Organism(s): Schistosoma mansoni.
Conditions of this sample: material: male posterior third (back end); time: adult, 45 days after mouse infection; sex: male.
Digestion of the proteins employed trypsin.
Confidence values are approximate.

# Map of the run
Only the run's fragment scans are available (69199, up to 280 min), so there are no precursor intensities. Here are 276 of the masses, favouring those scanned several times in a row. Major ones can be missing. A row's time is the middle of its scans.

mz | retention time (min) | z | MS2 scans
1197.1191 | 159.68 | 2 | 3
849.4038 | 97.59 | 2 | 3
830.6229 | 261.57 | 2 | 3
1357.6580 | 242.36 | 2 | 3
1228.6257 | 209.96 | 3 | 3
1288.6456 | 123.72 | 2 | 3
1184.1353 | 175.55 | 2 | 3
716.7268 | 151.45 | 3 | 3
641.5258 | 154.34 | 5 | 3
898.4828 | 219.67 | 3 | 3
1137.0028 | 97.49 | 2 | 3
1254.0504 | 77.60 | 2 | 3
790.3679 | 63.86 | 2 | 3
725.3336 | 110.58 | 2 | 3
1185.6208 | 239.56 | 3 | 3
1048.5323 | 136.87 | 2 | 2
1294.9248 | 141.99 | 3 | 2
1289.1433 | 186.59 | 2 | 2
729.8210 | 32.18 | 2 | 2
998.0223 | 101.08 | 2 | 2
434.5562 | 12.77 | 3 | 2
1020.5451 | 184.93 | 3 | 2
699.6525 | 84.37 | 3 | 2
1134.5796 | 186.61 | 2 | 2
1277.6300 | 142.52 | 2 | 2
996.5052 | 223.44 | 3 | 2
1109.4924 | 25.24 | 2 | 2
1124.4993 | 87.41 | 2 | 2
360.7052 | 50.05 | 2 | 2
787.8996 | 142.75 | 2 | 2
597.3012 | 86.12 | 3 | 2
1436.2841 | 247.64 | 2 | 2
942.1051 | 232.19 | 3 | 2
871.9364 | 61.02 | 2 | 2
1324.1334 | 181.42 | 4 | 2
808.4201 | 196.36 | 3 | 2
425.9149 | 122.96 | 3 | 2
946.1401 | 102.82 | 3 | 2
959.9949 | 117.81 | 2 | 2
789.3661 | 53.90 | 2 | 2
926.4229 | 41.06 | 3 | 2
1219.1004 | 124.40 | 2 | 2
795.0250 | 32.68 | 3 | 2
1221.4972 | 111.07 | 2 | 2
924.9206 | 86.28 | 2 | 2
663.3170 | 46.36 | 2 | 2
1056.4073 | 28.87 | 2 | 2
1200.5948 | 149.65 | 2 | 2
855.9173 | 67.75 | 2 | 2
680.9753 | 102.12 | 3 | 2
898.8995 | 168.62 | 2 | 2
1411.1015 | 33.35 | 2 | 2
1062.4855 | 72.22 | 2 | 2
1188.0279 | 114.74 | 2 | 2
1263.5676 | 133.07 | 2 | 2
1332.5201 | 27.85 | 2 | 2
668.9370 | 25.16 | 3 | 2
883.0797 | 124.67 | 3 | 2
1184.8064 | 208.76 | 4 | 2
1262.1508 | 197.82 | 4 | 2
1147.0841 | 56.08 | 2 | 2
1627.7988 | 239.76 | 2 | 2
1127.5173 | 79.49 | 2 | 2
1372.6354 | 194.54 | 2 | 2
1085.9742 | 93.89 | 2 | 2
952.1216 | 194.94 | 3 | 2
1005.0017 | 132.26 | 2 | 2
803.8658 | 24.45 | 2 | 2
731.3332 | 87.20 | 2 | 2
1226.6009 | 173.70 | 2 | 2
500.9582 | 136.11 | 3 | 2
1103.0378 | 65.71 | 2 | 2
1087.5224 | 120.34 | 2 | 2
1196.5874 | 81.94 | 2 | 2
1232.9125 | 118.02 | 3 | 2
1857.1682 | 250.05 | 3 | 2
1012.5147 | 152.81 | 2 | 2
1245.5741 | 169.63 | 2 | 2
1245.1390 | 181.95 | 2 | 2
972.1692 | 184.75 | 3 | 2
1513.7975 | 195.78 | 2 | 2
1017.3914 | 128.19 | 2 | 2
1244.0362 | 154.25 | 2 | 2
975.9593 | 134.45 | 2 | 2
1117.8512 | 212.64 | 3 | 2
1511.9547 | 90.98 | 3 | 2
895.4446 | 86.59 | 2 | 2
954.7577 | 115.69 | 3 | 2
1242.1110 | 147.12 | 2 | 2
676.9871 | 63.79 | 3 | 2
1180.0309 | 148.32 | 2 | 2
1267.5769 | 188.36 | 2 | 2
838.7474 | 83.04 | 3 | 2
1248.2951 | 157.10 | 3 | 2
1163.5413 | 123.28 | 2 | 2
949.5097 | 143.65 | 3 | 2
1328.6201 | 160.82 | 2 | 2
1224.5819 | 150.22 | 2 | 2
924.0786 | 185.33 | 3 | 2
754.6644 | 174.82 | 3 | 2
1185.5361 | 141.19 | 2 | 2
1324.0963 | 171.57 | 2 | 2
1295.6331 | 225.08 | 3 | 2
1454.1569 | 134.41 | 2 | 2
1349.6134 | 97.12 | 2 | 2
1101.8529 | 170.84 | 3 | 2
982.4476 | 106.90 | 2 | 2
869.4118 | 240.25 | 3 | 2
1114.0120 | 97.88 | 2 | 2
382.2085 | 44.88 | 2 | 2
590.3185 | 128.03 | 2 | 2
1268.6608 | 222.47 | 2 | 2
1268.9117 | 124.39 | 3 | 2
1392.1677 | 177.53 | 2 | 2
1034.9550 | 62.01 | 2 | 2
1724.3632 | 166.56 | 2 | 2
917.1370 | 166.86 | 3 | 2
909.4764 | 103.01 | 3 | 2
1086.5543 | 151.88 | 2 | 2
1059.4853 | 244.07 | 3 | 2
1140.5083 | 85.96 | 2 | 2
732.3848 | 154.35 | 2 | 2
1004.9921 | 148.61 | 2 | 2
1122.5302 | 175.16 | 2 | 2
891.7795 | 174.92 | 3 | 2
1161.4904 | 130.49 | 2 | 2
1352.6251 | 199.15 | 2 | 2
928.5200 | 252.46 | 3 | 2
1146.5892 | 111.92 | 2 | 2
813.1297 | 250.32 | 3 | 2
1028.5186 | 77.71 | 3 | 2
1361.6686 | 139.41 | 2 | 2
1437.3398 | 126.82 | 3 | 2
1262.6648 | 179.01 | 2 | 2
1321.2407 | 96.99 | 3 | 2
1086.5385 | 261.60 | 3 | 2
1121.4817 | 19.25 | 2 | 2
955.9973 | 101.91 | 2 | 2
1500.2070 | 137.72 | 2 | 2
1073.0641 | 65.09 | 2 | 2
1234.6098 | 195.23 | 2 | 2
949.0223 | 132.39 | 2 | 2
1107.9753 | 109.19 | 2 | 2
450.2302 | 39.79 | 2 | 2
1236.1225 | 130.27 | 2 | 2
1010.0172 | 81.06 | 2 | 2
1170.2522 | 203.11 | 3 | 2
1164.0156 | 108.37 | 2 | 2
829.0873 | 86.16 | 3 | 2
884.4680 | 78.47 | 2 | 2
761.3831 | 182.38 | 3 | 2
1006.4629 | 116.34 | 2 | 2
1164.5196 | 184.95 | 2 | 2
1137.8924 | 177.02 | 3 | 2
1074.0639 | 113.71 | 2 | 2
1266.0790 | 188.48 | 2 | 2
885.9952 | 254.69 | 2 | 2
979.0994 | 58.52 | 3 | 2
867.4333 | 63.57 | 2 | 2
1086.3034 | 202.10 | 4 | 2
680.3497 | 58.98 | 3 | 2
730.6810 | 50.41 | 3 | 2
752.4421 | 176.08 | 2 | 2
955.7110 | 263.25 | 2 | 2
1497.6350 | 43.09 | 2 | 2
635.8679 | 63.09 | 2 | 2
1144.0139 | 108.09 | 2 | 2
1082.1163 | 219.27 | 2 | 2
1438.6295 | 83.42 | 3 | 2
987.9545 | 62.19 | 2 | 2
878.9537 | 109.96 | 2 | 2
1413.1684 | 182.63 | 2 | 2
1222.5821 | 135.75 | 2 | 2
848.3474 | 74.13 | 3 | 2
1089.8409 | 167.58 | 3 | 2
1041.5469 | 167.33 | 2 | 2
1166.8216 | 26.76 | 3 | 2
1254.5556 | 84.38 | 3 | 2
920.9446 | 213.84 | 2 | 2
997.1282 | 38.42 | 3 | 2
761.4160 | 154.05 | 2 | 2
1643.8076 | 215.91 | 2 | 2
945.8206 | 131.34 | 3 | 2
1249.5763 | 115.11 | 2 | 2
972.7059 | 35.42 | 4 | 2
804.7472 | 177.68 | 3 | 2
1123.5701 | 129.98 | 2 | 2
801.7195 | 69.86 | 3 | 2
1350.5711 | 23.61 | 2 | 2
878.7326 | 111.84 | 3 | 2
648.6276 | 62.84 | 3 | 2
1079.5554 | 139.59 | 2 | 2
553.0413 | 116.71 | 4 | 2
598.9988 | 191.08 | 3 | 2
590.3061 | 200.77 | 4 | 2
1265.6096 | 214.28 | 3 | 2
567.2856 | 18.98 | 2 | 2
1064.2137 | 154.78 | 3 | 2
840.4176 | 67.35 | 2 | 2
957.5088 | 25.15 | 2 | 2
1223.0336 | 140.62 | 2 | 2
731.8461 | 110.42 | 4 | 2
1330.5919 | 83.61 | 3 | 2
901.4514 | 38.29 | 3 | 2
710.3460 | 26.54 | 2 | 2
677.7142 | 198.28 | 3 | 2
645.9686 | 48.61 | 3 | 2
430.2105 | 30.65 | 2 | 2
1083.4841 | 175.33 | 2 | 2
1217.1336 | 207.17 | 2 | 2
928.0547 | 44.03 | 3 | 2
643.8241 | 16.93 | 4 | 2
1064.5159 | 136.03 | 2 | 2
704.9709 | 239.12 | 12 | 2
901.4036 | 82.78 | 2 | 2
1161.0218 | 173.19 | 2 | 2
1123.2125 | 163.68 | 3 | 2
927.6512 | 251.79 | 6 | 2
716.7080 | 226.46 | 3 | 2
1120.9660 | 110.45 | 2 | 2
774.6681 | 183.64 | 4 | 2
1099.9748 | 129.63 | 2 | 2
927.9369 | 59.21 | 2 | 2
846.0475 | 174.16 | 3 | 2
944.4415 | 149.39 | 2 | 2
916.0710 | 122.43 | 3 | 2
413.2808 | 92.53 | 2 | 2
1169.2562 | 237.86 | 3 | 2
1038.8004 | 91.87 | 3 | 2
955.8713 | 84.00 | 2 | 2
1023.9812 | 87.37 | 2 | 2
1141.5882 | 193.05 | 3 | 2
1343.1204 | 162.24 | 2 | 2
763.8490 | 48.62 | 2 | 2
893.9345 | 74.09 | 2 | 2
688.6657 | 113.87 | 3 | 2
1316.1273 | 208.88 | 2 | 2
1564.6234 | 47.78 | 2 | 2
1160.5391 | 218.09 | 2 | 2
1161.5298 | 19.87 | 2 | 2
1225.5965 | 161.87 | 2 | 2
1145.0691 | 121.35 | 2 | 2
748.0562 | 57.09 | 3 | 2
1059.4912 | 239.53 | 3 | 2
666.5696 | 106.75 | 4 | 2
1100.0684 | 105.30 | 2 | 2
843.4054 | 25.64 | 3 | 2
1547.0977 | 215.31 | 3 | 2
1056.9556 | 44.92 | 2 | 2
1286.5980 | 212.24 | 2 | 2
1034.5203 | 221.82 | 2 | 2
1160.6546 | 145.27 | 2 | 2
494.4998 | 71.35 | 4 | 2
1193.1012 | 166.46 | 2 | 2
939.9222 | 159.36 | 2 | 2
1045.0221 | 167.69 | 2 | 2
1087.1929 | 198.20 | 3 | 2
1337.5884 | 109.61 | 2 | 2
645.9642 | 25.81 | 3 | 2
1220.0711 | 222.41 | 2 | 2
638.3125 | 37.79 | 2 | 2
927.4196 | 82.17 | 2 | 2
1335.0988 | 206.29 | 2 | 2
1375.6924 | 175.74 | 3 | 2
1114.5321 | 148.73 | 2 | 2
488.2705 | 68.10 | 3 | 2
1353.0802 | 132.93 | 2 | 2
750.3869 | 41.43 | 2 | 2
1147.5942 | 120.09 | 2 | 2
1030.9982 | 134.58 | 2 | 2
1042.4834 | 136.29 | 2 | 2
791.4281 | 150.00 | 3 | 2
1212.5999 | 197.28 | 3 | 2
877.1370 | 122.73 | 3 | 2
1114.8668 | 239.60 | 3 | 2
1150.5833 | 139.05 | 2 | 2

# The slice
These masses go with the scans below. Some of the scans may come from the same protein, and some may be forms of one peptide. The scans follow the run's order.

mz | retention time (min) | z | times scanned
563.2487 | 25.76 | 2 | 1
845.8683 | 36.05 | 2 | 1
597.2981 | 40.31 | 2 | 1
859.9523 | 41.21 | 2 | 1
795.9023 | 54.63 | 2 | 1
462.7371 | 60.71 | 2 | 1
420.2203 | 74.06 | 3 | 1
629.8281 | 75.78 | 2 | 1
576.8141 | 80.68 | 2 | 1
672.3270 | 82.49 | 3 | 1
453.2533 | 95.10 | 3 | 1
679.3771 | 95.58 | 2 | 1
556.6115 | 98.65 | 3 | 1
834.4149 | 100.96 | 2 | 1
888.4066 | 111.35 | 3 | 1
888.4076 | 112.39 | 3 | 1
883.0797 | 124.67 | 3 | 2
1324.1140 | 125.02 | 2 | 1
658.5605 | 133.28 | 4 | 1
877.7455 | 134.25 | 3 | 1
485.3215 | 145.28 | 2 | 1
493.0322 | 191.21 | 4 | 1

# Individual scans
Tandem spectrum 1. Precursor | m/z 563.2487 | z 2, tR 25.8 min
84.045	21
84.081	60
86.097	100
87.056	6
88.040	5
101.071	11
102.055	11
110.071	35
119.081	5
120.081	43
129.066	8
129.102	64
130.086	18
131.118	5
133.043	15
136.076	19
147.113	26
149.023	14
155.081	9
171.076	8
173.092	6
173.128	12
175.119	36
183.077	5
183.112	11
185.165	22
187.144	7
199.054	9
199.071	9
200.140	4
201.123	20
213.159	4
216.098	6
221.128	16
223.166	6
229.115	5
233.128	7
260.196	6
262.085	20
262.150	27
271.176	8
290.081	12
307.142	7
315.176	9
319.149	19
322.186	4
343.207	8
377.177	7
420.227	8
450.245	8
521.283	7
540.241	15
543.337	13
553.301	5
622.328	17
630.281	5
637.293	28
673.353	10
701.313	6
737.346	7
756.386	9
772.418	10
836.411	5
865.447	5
Peak assignments: 147.11 -> y1, 260.20 -> y2, 622.33 -> y5, 737.35 -> y6, 836.41 -> y7, 290.08 -> b2, 129.10 -> y1-H2O, 130.09 -> y1-NH3, 673.35 -> y6-CH4SO, 772.42 -> y7-CH4SO, 133.04 -> a1, 262.09 -> a2, 84.05 -> imm. E-H2O, 84.08 -> imm. K-NH3, 86.10 -> imm. L/I, 87.06 -> imm. N, 88.04 -> imm. D, 102.06 -> imm. E
Peptide: C(cam)EVDM(ox)NTLK [99%]
Source protein: a variant or close relative of Annexin B2 (C3VEV0)

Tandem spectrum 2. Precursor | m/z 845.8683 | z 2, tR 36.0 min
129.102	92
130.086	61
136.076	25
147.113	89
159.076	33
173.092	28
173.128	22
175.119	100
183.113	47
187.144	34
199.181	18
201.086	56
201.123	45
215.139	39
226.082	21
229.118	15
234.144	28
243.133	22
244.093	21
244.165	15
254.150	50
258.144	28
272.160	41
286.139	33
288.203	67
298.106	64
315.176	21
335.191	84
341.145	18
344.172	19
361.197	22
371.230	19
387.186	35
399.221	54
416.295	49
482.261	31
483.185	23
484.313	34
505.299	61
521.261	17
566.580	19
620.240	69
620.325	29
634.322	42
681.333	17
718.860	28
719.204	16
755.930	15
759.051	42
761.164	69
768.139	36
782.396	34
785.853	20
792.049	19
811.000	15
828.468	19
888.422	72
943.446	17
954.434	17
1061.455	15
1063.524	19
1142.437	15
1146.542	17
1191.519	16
Peak assignments: 147.11 -> y1, 298.11 -> y2, 483.19 -> y4, 620.24 -> y5, 201.12 -> b2, 272.16 -> b3, 129.10 -> y1-H2O, 130.09 -> y1-NH3, 183.11 -> b2-H2O, 254.15 -> b3-H2O, 1191.52 -> b11-NH3, 173.13 -> a2, 244.17 -> a3
Peptide: ISAENDAEQLHNAC(triox)K [85%]
Source protein: Annexin B2 (C3VEV0)

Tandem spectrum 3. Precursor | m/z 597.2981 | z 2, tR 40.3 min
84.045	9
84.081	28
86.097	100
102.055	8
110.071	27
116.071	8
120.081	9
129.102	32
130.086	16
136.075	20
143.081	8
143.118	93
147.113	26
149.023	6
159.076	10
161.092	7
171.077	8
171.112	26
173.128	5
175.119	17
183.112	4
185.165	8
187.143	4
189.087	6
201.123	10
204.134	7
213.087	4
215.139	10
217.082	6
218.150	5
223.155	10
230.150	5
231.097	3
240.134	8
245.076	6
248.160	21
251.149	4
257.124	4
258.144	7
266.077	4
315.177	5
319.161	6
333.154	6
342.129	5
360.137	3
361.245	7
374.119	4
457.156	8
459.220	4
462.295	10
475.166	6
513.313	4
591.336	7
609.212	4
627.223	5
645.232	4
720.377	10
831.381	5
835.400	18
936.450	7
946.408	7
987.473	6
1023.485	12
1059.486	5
Peak assignments: 147.11 -> y1, 248.16 -> y2, 361.25 -> y3, 462.30 -> y4, 591.34 -> y5, 720.38 -> y6, 835.40 -> y7, 936.45 -> y8, 1023.49 -> y9, 171.11 -> b2, 258.14 -> b3, 129.10 -> y1-H2O, 130.09 -> y1-NH3, 240.13 -> b3-H2O, 143.12 -> a2, 230.15 -> a3, 161.09 -> int(ST-CO), 171.08 -> int(ST-H2O), 173.13 -> int(LS-CO), 183.11 -> int(LS-H2O), 187.14 -> int(TI-CO), 189.09 -> int(ST), 201.12 -> int(LS), 213.09 -> int(ET-H2O), 215.14 -> int(TI), 217.08 -> int(TD), 231.10 -> int(ET), 245.08 -> int(DE), 342.13 -> int(EET-H2O), 360.14 -> int(EET), 374.12 -> int(DEE), 475.17 -> int(TDEE), 84.05 -> imm. E-H2O, 84.08 -> imm. K-NH3, 86.10 -> imm. L/I, 102.06 -> imm. E
Peptide: GLSTDEETITK [99%]
Source protein: Annexin B2 (C3VEV0)

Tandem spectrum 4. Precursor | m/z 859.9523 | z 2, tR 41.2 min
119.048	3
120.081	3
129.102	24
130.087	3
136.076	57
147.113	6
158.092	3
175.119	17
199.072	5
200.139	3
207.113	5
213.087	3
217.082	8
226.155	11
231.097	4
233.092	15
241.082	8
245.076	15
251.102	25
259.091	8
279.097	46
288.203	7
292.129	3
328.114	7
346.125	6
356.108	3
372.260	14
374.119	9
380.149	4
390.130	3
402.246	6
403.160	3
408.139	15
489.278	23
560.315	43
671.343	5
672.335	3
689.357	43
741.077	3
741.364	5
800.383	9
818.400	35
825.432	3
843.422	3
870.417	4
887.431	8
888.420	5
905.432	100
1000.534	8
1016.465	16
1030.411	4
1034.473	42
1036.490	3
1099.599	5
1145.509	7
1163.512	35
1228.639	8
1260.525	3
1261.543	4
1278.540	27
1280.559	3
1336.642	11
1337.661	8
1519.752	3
Peak assignments: 147.11 -> y1, 372.26 -> y3, 1000.53 -> y8, 1099.60 -> y9, 1228.64 -> y10, 1519.75 -> y12, 200.14 -> b2, 129.10 -> y1-H2O, 130.09 -> y1-NH3, 870.42 -> y7-NH3, 136.08 -> imm. Y
Peptide: KAYQEVLQEEEPKK [99%]
Source protein: Annexin B2 (C3VEV0)

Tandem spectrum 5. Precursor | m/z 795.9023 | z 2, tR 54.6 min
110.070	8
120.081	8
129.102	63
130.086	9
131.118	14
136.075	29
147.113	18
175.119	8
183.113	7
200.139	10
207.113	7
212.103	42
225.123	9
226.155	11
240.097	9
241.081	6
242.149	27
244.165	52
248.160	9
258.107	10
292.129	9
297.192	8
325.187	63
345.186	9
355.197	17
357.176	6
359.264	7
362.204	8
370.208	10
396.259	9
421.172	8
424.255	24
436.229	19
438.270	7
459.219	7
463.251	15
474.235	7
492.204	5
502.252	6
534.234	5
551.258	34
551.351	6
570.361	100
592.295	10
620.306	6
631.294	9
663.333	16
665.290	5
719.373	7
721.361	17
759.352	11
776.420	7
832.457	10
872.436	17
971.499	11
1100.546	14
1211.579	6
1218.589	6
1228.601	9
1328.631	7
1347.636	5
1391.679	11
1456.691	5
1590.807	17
Relative to scan 4, the neutral mass is about 128.10 Da lighter. Shared peaks include scan 4's b2 and y1. Moved by the same mass: that scan's y3 to 244.17 (y2 here), y8 to 872.44 (y7 here), y9 to 971.50 (y8 here), y10 to 1100.55 (y9 here), y12 to 1391.68 (y11 here).
Peak assignments: 147.11 -> y1, 244.17 -> y2, 502.25 -> y4, 631.29 -> y5, 759.35 -> y6, 872.44 -> y7, 971.50 -> y8, 1100.55 -> y9, 1228.60 -> y10, 1391.68 -> y11, 200.14 -> b2, 620.31 -> b5, 719.37 -> b6, 832.46 -> b7, 1218.59 -> b10, 1347.64 -> b11, 129.10 -> y1-H2O, 130.09 -> y1-NH3, 226.16 -> y2-H2O, 355.20 -> y3-H2O, 1211.58 -> y10-NH3, 183.11 -> b2-NH3, 474.24 -> b4-NH3, 1590.81 -> parent, 357.18 -> int(QEV), 421.17 -> int(YQE), 136.08 -> imm. Y
Peptide: KAYQEVLQEEEPK [99%]
Source protein: Annexin B2 (C3VEV0)

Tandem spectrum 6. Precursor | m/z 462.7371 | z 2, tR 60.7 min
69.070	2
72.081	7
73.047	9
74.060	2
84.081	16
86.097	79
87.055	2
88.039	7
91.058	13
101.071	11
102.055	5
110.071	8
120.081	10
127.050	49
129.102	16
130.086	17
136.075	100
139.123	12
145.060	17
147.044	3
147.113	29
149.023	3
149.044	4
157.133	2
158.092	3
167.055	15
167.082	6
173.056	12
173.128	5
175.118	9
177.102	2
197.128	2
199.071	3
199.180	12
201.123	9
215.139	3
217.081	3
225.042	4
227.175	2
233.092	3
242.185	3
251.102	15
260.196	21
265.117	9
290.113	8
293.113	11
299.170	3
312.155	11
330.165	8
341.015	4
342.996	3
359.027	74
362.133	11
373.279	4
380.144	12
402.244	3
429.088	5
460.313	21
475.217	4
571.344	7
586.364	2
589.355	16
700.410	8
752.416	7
Peak assignments: 147.11 -> y1, 260.20 -> y2, 373.28 -> y3, 460.31 -> y4, 589.36 -> y5, 752.42 -> y6, 173.06 -> b2, 129.10 -> y1-H2O, 130.09 -> y1-NH3, 242.19 -> y2-H2O, 571.34 -> y5-H2O, 145.06 -> a2, 173.13 -> int(SL-CO), 199.07 -> int(ES-H2O), 199.18 -> int(LI-CO), 201.12 -> int(SL), 217.08 -> int(ES), 227.18 -> int(LI), 265.12 -> int(YE-CO), 293.11 -> int(YE), 312.16 -> int(ESL-H2O), 330.17 -> int(ESL), 362.13 -> int(YES-H2O), 380.14 -> int(YES), 84.08 -> imm. K-NH3, 86.10 -> imm. L/I, 88.04 -> imm. D, 102.06 -> imm. E, 136.08 -> imm. Y
Peptide: GDYESLIK [99%]
Source protein: Annexin B2 (C3VEV0)

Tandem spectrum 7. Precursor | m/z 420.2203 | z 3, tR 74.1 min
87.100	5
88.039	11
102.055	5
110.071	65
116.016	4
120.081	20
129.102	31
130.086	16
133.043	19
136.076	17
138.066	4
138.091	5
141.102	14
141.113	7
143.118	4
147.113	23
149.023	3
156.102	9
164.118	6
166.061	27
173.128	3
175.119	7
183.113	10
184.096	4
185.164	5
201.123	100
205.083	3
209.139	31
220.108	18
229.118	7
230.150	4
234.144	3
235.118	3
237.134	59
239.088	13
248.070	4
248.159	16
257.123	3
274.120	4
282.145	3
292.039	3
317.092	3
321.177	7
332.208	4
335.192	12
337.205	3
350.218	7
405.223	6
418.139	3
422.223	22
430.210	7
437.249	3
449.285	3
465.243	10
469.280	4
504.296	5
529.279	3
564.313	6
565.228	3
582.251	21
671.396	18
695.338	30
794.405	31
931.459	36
Peak assignments: 147.11 -> y1, 248.16 -> y2, 335.19 -> y3, 422.22 -> y4, 582.25 -> y5, 695.34 -> y6, 794.41 -> y7, 931.46 -> y8, 229.12 -> b2, 465.24 -> b4, 564.31 -> b5, 129.10 -> y1-H2O, 130.09 -> y1-NH3, 230.15 -> y2-H2O, 565.23 -> y5-NH3, 88.04 -> a1, 201.12 -> a2, 437.25 -> a4, 209.14 -> int(VH-CO), 237.13 -> int(VH), 248.07 -> int(C(cam)S), 274.12 -> int(LC(cam)), 350.22 -> int(LVH), 449.29 -> int(LVHV), 110.07 -> imm. H, 133.04 -> imm. C(cam)
Peptide: DLVHVLC(cam)SSTK [99%]
Source protein: Annexin B2 (C3VEV0)

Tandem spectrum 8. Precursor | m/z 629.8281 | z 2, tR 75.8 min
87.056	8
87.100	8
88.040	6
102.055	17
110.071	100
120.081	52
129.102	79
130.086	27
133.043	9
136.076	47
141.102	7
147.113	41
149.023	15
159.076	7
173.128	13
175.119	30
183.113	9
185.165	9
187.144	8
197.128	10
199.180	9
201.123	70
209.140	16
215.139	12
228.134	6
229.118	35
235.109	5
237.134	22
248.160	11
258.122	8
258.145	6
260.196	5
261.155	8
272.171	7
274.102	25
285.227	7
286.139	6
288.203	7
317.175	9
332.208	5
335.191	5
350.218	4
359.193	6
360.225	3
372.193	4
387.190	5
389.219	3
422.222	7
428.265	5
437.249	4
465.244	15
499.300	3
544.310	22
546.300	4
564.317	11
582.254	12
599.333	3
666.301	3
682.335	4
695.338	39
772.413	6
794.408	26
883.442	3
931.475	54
The same neutral mass as scan 7, at another charge, but 2 min later. Recurring here: scan 7's b5, y1, y2, y3, y4, y5, y6 and y7.
Peak assignments: 147.11 -> y1, 248.16 -> y2, 335.19 -> y3, 422.22 -> y4, 582.25 -> y5, 695.34 -> y6, 794.41 -> y7, 229.12 -> b2, 465.24 -> b4, 564.32 -> b5, 129.10 -> y1-H2O, 130.09 -> y1-NH3, 546.30 -> b5-H2O, 88.04 -> a1, 201.12 -> a2, 437.25 -> a4, 209.14 -> int(VH-CO), 237.13 -> int(VH), 350.22 -> int(LVH), 110.07 -> imm. H, 133.04 -> imm. C(cam)
Peptide: DLVHVLC(cam)SSTK [99%]
Source protein: Annexin B2 (C3VEV0)

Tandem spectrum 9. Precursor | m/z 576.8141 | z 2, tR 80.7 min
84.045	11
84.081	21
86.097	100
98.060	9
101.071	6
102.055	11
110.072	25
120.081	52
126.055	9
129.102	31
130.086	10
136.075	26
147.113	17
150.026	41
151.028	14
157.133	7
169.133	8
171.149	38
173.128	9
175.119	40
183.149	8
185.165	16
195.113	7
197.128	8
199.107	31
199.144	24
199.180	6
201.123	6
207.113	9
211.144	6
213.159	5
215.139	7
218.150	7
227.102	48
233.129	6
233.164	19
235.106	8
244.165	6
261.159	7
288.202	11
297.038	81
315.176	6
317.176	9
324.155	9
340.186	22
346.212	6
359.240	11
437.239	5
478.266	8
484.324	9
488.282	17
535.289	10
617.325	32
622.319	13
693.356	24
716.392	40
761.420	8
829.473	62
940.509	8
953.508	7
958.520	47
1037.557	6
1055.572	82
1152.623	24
Peak assignments: 175.12 -> y1, 288.20 -> y2, 359.24 -> y3, 488.28 -> y4, 617.33 -> y5, 716.39 -> y6, 829.47 -> y7, 958.52 -> y8, 1055.57 -> y9, 195.11 -> b2, 324.16 -> b3, 437.24 -> b4, 940.51 -> y8-H2O, 1037.56 -> y9-H2O, 1152.62 -> parent, 340.19 -> int(PEL), 84.05 -> imm. E-H2O, 86.10 -> imm. L/I, 102.06 -> imm. E
Peptide: PPELVEEAIR [99%]
Source protein: Annexin B2 (C3VEV0)

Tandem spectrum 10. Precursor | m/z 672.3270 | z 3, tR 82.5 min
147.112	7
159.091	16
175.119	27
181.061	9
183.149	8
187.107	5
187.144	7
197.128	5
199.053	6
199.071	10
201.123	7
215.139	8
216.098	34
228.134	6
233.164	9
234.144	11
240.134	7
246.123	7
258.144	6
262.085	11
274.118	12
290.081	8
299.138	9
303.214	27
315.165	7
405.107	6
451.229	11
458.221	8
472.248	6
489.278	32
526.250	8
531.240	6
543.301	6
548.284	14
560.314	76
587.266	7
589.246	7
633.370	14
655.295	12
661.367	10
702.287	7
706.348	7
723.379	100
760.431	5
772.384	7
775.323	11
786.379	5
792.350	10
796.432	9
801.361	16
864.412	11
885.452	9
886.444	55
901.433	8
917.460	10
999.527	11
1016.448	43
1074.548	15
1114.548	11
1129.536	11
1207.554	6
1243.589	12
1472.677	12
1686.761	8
Peak assignments: 175.12 -> y1, 303.21 -> y2, 489.28 -> y4, 560.31 -> y5, 723.38 -> y6, 886.44 -> y7, 999.53 -> y8, 1114.55 -> y9, 1243.59 -> y10, 216.10 -> b2, 315.17 -> b3, 772.38 -> b7, 901.43 -> b8, 1016.45 -> b9, 1129.54 -> b10, 472.25 -> y4-NH3, 706.35 -> y6-NH3, 199.07 -> b2-NH3, 228.13 -> int(QV), 240.13 -> int(EK-H2O), 258.14 -> int(EK), 458.22 -> int(VDKD)
Peptide: SQVDKDVEDLYYAGEKR [99%]
Source protein: Annexin B2 (C3VEV0)

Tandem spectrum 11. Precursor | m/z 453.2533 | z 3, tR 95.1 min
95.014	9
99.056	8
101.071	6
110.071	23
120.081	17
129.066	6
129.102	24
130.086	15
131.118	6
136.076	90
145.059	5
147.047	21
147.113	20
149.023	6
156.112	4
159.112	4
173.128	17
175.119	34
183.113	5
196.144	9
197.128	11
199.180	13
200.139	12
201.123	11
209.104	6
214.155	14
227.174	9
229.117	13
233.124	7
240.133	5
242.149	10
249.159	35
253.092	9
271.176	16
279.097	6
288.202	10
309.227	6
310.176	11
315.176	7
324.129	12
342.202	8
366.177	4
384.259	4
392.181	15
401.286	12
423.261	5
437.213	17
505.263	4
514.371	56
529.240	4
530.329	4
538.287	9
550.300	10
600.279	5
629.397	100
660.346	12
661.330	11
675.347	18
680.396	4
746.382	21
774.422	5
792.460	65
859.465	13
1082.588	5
Peak assignments: 147.11 -> y1, 310.18 -> y2, 423.26 -> y3, 538.29 -> y4, 675.35 -> y5, 746.38 -> y6, 859.47 -> y7, 145.06 -> b2, 129.10 -> y1-H2O, 130.09 -> y1-NH3, 1082.59 -> y9-H2O, 240.13 -> b3-H2O, 324.13 -> int(AHD), 366.18 -> int(HDL), 392.18 -> int(DLY), 437.21 -> int(LAHD), 529.24 -> int(HDLY), 101.07 -> imm. Q, 110.07 -> imm. H, 136.08 -> imm. Y
Peptide: GSIQILAHDLYK [99%]
Source protein: Annexin B2 (C3VEV0)

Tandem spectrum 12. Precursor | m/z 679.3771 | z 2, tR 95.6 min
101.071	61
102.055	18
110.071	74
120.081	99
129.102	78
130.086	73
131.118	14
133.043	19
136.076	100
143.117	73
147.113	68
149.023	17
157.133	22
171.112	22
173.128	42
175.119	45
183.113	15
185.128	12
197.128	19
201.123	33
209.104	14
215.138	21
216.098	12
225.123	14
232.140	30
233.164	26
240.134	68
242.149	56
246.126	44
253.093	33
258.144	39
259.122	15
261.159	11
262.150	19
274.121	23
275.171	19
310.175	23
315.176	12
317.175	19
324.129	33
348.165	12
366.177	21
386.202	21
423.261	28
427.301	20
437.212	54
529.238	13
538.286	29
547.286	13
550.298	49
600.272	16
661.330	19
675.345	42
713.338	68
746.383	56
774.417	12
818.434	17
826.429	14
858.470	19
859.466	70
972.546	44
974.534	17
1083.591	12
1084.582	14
Same neutral mass as scan 11, in a different charge state and at about the same time. Recurring here: scan 11's y1, y2, y3, y4, y5, y6 and y7.
Peak assignments: 147.11 -> y1, 310.18 -> y2, 423.26 -> y3, 538.29 -> y4, 675.35 -> y5, 746.38 -> y6, 859.47 -> y7, 972.55 -> y8, 258.14 -> b3, 386.20 -> b4, 129.10 -> y1-H2O, 130.09 -> y1-NH3, 1083.59 -> y9-NH3, 240.13 -> b3-H2O, 324.13 -> int(AHD), 366.18 -> int(HDL), 437.21 -> int(LAHD), 529.24 -> int(HDLY), 101.07 -> imm. Q, 110.07 -> imm. H, 136.08 -> imm. Y
Peptide: GSIQILAHDLYK [99%]
Source protein: Annexin B2 (C3VEV0)

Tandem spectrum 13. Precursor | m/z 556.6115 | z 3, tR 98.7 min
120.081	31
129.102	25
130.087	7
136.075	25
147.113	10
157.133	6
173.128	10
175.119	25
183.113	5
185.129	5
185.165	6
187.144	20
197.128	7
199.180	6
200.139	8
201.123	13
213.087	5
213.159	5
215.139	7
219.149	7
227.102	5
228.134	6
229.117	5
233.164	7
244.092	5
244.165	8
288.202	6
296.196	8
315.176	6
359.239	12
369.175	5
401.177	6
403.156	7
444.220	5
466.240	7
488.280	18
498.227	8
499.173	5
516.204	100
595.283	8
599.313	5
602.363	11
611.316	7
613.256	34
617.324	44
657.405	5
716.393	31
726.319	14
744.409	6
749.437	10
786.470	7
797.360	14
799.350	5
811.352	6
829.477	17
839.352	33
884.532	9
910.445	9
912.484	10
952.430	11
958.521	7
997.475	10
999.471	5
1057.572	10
Relative to scan 9, the neutral mass is about 515.20 Da heavier. The peaks in common include scan 9's y1, y2, y3, y4, y5, y6, y7 and y8. Shifted by that mass: scan 9's b3 to 839.35 (b7 here), b4 to 952.43 (b8 here).
Peak assignments: 175.12 -> y1, 288.20 -> y2, 359.24 -> y3, 488.28 -> y4, 617.32 -> y5, 716.39 -> y6, 829.48 -> y7, 958.52 -> y8, 401.18 -> b3, 516.20 -> b4, 613.26 -> b5, 839.35 -> b7, 952.43 -> b8, 599.31 -> y5-H2O, 499.17 -> b4-NH3, 811.35 -> a7, 157.13 -> int(AI-CO), 185.13 -> int(AI), 185.17 -> int(LV-CO), 201.12 -> int(VE-CO), 213.09 -> int(DP), 213.16 -> int(LV), 227.10 -> int(PE), 229.12 -> int(VE)
Peptide: RDEDPPELVEEAIR [99%]
Source protein: Annexin B2 (C3VEV0)

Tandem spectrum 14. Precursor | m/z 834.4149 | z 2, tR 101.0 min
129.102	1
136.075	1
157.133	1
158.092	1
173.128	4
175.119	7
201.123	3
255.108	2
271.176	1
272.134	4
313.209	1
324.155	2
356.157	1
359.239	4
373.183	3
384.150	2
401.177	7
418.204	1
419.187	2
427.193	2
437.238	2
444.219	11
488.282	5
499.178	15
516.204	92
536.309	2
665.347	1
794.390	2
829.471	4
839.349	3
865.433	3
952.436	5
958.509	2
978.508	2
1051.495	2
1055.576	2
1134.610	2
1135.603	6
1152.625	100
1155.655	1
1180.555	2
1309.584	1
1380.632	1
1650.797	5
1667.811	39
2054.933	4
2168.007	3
The same neutral mass as scan 13, at another charge, but 2 min later. The peaks in common include scan 13's b4, b7, b8, y1, y3, y4, y7 and y8.
Peak assignments: 175.12 -> y1, 359.24 -> y3, 488.28 -> y4, 829.47 -> y7, 958.51 -> y8, 1055.58 -> y9, 1152.63 -> y10, 272.13 -> b2, 401.18 -> b3, 516.20 -> b4, 839.35 -> b7, 952.44 -> b8, 1051.50 -> b9, 1180.56 -> b10, 1309.58 -> b11, 1380.63 -> b12, 158.09 -> y1-NH3, 271.18 -> y2-NH3, 1134.61 -> y10-H2O, 1135.60 -> y10-NH3, 255.11 -> b2-NH3, 384.15 -> b3-NH3, 499.18 -> b4-NH3, 373.18 -> a3, 1667.81 -> parent, 324.16 -> int(PPE), 437.24 -> int(PPEL), 536.31 -> int(PPELV), 665.35 -> int(PPELVE)
Peptide: RDEDPPELVEEAIR [99%]
Source protein: Annexin B2 (C3VEV0)

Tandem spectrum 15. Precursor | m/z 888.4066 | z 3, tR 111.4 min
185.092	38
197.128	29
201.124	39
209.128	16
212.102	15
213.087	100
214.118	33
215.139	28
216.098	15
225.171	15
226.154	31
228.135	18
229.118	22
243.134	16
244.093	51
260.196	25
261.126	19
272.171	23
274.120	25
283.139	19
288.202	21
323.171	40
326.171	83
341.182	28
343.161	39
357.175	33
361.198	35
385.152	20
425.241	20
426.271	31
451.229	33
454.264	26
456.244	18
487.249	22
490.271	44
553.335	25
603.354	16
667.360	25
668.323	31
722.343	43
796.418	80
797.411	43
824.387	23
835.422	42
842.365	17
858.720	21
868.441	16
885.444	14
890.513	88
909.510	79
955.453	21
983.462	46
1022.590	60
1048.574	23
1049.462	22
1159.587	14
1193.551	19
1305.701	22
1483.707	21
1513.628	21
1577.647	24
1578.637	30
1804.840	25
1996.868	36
Peak assignments: 260.20 -> y2, 667.36 -> y5, 226.15 -> b2, 341.18 -> b3, 454.26 -> b4, 553.34 -> b5, 796.42 -> b7, 909.51 -> b8, 1022.59 -> b9, 1996.87 -> b16, 490.27 -> y4-CH4SO, 603.35 -> y5-CH4SO, 209.13 -> b2-NH3, 323.17 -> b3-H2O, 426.27 -> a4, 326.17 -> int(PDI), 343.16 -> int(VNE), 357.18 -> int(NEI), 425.24 -> int(PDIV), 456.24 -> int(IVNE), 668.32 -> int(PDIVNE)
Peptide: KPDIVNEIIC(cam)C(cam)C(cam)NNHEIM(ox)M(ox)LK [90%]
Source protein: Annexin B2 (C3VEV0)

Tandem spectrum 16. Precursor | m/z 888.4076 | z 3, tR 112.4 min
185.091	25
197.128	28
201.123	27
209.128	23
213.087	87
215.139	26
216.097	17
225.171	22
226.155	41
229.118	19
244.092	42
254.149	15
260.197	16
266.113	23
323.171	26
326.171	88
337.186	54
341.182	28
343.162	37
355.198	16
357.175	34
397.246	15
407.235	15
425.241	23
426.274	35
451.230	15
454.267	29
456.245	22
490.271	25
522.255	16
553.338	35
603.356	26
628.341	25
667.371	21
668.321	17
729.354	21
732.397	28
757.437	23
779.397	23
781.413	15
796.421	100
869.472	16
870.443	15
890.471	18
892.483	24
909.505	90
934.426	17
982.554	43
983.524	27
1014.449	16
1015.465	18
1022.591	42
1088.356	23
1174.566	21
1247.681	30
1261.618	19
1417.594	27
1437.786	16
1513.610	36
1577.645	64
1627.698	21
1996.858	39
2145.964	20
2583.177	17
Same precursor as scan 15. Recurring here: scan 15's b3, b4, b5, b7, b8, b9, b16 and y2.
Peak assignments: 260.20 -> y2, 407.24 -> y3, 226.16 -> b2, 341.18 -> b3, 454.27 -> b4, 553.34 -> b5, 667.37 -> b6, 796.42 -> b7, 909.51 -> b8, 1022.59 -> b9, 934.43 -> b15++, 1996.86 -> b16, 490.27 -> y4-CH4SO, 603.36 -> y5-CH4SO, 732.40 -> y6-CH4SO, 1417.59 -> y11-CH4SO, 2145.96 -> y17-CH4SO, 209.13 -> b2-NH3, 323.17 -> b3-H2O, 779.40 -> b7-NH3, 892.48 -> b8-NH3, 426.27 -> a4, 326.17 -> int(PDI), 343.16 -> int(VNE), 357.18 -> int(NEI), 425.24 -> int(PDIV), 456.25 -> int(IVNE), 668.32 -> int(PDIVNE)
Peptide: KPDIVNEIIC(cam)C(cam)C(cam)NNHEIM(ox)M(ox)LK [99%]
Source protein: Annexin B2 (C3VEV0)

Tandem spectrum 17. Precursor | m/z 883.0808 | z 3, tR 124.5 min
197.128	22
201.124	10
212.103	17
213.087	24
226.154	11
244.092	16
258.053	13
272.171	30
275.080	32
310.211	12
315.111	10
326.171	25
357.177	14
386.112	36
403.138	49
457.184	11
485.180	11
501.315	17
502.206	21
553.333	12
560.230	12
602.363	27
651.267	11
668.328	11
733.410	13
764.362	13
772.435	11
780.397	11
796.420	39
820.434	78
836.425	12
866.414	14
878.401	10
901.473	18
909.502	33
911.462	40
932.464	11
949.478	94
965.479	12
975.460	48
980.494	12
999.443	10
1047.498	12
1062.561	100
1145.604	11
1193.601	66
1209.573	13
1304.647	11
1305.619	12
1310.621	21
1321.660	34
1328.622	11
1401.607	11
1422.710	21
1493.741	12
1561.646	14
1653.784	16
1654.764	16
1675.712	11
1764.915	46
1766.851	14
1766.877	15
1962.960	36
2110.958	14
Peak assignments: 780.40 -> y6, 226.15 -> b2, 553.33 -> b5, 796.42 -> b7, 909.50 -> b8, 1401.61 -> y11-CH4SO
Peptide: KPDIVNEIIC(cam)C(cam)C(cam)NNHEIMM(ox)LK [45%] or KPDIVNEIIC(cam)C(cam)C(cam)NNHEIM(ox)MLK [40%]
Same sequence; the site is what is uncertain.
Source protein: Annexin B2 (C3VEV0)

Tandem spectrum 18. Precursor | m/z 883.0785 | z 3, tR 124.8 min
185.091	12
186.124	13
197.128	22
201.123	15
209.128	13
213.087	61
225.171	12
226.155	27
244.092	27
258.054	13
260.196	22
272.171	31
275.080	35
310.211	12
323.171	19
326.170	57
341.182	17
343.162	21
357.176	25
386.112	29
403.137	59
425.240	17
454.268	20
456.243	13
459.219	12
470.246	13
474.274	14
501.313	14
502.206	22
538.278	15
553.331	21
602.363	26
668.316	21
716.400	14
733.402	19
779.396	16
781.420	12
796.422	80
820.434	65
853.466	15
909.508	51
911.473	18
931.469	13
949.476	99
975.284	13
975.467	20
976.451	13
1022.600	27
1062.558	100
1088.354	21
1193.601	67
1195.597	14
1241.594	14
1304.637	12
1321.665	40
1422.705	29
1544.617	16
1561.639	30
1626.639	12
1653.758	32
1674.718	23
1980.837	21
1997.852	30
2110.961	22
Relative to scan 15, the neutral mass is about 15.98 Da lighter. Shared peaks include scan 15's b2, b3, b4, b5, b7, b8, b9 and y2.
Peak assignments: 260.20 -> y2, 538.28 -> y4, 1980.84 -> y15, 226.16 -> b2, 341.18 -> b3, 454.27 -> b4, 553.33 -> b5, 796.42 -> b7, 909.51 -> b8, 1022.60 -> b9, 474.27 -> y4-CH4SO, 716.40 -> y6-CH4SO, 853.47 -> y7-CH4SO, 1561.64 -> y12-CH4SO, 1674.72 -> y13-CH4SO, 209.13 -> b2-NH3, 323.17 -> b3-H2O, 779.40 -> b7-NH3, 326.17 -> int(PDI), 343.16 -> int(VNE), 357.18 -> int(NEI), 425.24 -> int(PDIV), 456.24 -> int(IVNE)
Peptide: KPDIVNEIIC(cam)C(cam)C(cam)NNHEIMM(ox)LK [55%] or KPDIVNEIIC(cam)C(cam)C(cam)NNHEIM(ox)MLK [45%]
Same sequence; the site is what is uncertain.
Source protein: Annexin B2 (C3VEV0)

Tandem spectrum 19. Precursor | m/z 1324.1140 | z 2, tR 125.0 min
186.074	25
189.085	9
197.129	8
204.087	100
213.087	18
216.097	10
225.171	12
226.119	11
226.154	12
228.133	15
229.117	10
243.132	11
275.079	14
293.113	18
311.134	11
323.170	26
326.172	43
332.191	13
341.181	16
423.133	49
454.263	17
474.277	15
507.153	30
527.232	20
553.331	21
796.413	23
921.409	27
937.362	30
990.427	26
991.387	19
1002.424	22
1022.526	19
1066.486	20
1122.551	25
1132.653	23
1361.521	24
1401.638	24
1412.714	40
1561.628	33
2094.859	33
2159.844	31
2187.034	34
Peak assignments: 2094.86 -> y16, 226.15 -> b2, 341.18 -> b3, 454.26 -> b4, 553.33 -> b5, 796.41 -> b7, 1561.63 -> y12-CH4SO, 323.17 -> b3-H2O, 990.43 -> b16-NH3++
Peptide: KPDIVNEIIC(cam)C(cam)C(cam)NNHEIM(ox)MLK [45%] or KPDIVNEIIC(cam)C(cam)C(cam)NNHEIMM(ox)LK [40%]
Same sequence; the site is what is uncertain.
Source protein: Annexin B2 (C3VEV0)

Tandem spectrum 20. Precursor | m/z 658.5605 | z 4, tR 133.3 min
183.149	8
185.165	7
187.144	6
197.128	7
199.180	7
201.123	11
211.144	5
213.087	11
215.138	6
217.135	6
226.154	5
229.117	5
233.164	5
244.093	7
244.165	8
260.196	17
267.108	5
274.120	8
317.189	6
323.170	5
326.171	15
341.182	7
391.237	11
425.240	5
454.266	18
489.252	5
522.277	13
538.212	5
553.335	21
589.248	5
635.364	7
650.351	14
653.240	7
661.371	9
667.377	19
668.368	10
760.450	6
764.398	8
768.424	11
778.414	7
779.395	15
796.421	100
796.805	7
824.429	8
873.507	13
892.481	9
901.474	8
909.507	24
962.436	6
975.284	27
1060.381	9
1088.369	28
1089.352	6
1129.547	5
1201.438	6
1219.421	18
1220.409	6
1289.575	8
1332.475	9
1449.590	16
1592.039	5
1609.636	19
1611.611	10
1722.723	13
Compared with scan 15, the neutral mass is about 31.99 Da lighter. Recurring here: that scan's b2, b3, b4, b5, b7, b8 and y2. Shifted by that mass: scan 15's y5 to 635.36.
Peak assignments: 260.20 -> y2, 391.24 -> y3, 522.28 -> y4, 635.36 -> y5, 764.40 -> y6, 901.47 -> y7, 1129.55 -> y9, 1289.58 -> y10, 1449.59 -> y11, 1609.64 -> y12, 1722.72 -> y13, 226.15 -> b2, 341.18 -> b3, 454.27 -> b4, 553.34 -> b5, 667.38 -> b6, 796.42 -> b7, 909.51 -> b8, 796.81 -> y12-NH3++, 323.17 -> b3-H2O, 650.35 -> b6-NH3, 778.41 -> b7-H2O, 779.40 -> b7-NH3, 892.48 -> b8-NH3, 768.42 -> a7, 201.12 -> int(DI-CO), 213.09 -> int(PD), 229.12 -> int(DI), 244.09 -> int(NE), 267.11 -> int(HE), 274.12 -> int(IC(cam)), 326.17 -> int(PDI), 425.24 -> int(PDIV)
Peptide: KPDIVNEIIC(cam)C(cam)C(cam)NNHEIMMLK [99%]
Source protein: Annexin B2 (C3VEV0)

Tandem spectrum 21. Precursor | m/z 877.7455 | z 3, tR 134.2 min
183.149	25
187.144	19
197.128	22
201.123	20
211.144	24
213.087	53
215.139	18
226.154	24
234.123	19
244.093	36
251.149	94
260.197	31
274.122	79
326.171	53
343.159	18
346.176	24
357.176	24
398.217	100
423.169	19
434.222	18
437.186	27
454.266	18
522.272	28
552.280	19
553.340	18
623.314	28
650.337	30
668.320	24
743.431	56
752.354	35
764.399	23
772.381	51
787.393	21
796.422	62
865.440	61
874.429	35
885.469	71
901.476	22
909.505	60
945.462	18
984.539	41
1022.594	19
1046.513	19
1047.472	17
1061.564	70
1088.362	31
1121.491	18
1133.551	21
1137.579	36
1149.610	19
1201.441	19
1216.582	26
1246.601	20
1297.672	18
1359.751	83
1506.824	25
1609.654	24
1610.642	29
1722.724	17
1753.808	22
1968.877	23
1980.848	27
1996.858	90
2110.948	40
The same neutral mass as scan 20, at another charge. Recurring here: scan 20's b7, b8, y2, y4, y6, y7, y12 and y13.
Peak assignments: 260.20 -> y2, 522.27 -> y4, 764.40 -> y6, 901.48 -> y7, 1609.65 -> y12, 1722.72 -> y13, 226.15 -> b2, 454.27 -> b4, 553.34 -> b5, 796.42 -> b7, 909.51 -> b8, 1022.59 -> b9, 1996.86 -> b16, 1968.88 -> a16, 326.17 -> int(PDI), 343.16 -> int(VNE), 357.18 -> int(NEI), 668.32 -> int(PDIVNE)
Peptide: KPDIVNEIIC(cam)C(cam)C(cam)NNHEIMMLK [99%]
Source protein: Annexin B2 (C3VEV0)

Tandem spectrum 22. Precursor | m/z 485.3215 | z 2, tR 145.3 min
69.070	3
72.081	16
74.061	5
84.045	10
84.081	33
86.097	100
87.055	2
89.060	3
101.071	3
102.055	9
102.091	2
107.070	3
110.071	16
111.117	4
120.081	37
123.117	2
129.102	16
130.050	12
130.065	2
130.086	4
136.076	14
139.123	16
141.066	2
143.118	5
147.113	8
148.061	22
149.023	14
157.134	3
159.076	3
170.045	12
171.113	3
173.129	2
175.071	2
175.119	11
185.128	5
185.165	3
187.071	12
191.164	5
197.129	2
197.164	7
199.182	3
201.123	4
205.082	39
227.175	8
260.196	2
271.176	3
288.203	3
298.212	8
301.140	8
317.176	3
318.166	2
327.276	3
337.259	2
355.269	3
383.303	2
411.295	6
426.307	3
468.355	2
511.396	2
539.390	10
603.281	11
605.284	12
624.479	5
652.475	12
Peak assignments: 148.06 -> y1, 205.08 -> y2, 318.17 -> y3, 355.27 -> b3, 468.36 -> b4, 539.39 -> b5, 652.48 -> b6, 130.05 -> y1-H2O, 187.07 -> y2-H2O, 337.26 -> b3-H2O, 327.28 -> a3, 511.40 -> a5, 624.48 -> a6, 298.21 -> int(LLA), 411.30 -> int(LLLA), 84.05 -> imm. E-H2O, 84.08 -> imm. K-NH3, 86.10 -> imm. L/I, 102.06 -> imm. E
Peptide: KLLLALLGE [99%]
Source protein: a variant or close relative of Annexin B2 (C3VEV0)

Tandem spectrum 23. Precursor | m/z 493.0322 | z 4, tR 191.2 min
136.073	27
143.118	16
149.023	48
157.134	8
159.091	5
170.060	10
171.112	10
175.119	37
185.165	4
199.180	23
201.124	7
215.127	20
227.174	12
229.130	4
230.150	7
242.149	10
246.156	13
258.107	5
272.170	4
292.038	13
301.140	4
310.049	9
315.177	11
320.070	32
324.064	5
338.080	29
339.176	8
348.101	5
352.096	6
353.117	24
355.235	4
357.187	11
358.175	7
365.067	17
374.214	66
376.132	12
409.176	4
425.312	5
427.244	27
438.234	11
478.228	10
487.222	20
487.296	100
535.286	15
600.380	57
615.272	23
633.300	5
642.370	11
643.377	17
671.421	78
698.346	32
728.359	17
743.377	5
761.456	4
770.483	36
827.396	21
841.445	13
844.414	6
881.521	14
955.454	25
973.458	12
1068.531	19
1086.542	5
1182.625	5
Peak assignments: 175.12 -> y1, 246.16 -> y2, 374.21 -> y3, 487.30 -> y4, 600.38 -> y5, 671.42 -> y6, 770.48 -> y7, 973.46 -> b8, 1086.54 -> b9, 229.13 -> y2-NH3, 357.19 -> y3-NH3, 438.23 -> b4-H2O, 535.29 -> b5-H2O, 698.35 -> b6-H2O, 827.40 -> b7-H2O, 955.45 -> b8-H2O, 478.23 -> b8-H2O++, 1068.53 -> b9-H2O, 143.12 -> int(VA-CO), 171.11 -> int(VA), 199.18 -> int(LL-CO), 227.17 -> int(LL), 230.15 -> int(TK), 242.15 -> int(QL), 258.11 -> int(EQ), 355.24 -> int(QLL), 358.18 -> int(PPY), 615.27 -> int(PPYEQ), 728.36 -> int(PPYEQL)
Peptide: ETKPPYEQLLVALLQAR [99%]
Source protein: Annexin B2 (C3VEV0)

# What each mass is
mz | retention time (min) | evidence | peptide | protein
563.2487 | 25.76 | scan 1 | C(cam)EVDM(ox)NTLK | a variant or close relative of Annexin B2 (C3VEV0)
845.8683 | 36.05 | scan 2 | ISAENDAEQLHNAC(triox)K | Annexin B2 (C3VEV0)
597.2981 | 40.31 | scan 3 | GLSTDEETITK | Annexin B2 (C3VEV0)
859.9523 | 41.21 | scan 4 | KAYQEVLQEEEPKK | Annexin B2 (C3VEV0)
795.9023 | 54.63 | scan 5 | KAYQEVLQEEEPK | Annexin B2 (C3VEV0)
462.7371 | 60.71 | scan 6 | GDYESLIK | Annexin B2 (C3VEV0)
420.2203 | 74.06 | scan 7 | DLVHVLC(cam)SSTK | Annexin B2 (C3VEV0)
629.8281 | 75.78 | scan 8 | DLVHVLC(cam)SSTK | Annexin B2 (C3VEV0)
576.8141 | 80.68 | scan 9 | PPELVEEAIR | Annexin B2 (C3VEV0)
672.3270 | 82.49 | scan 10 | SQVDKDVEDLYYAGEKR | Annexin B2 (C3VEV0)
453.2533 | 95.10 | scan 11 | GSIQILAHDLYK | Annexin B2 (C3VEV0)
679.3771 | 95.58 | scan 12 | GSIQILAHDLYK | Annexin B2 (C3VEV0)
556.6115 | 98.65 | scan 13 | RDEDPPELVEEAIR | Annexin B2 (C3VEV0)
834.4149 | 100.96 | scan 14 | RDEDPPELVEEAIR | Annexin B2 (C3VEV0)
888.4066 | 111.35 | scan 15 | KPDIVNEIIC(cam)C(cam)C(cam)NNHEIM(ox)M(ox)LK | Annexin B2 (C3VEV0)
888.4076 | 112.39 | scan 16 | KPDIVNEIIC(cam)C(cam)C(cam)NNHEIM(ox)M(ox)LK | Annexin B2 (C3VEV0)
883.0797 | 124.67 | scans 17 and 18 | KPDIVNEIIC(cam)C(cam)C(cam)NNHEIMM(ox)LK (site uncertain) | Annexin B2 (C3VEV0)
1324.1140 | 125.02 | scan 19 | KPDIVNEIIC(cam)C(cam)C(cam)NNHEIM(ox)MLK (site uncertain) | Annexin B2 (C3VEV0)
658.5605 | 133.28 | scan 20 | KPDIVNEIIC(cam)C(cam)C(cam)NNHEIMMLK | Annexin B2 (C3VEV0)
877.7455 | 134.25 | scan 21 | KPDIVNEIIC(cam)C(cam)C(cam)NNHEIMMLK | Annexin B2 (C3VEV0)
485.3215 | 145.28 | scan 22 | KLLLALLGE | a variant or close relative of Annexin B2 (C3VEV0)
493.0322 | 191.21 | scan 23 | ETKPPYEQLLVALLQAR | Annexin B2 (C3VEV0)

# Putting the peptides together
- Scans 1, 2, 3, 4, 5, 6, 7, 8, 9, 10, 11, 12, 13, 14, 15, 16, 17, 18, 19, 20, 21, 22 and 23: 14 peptides of Annexin B2 (C3VEV0) or of its close relatives.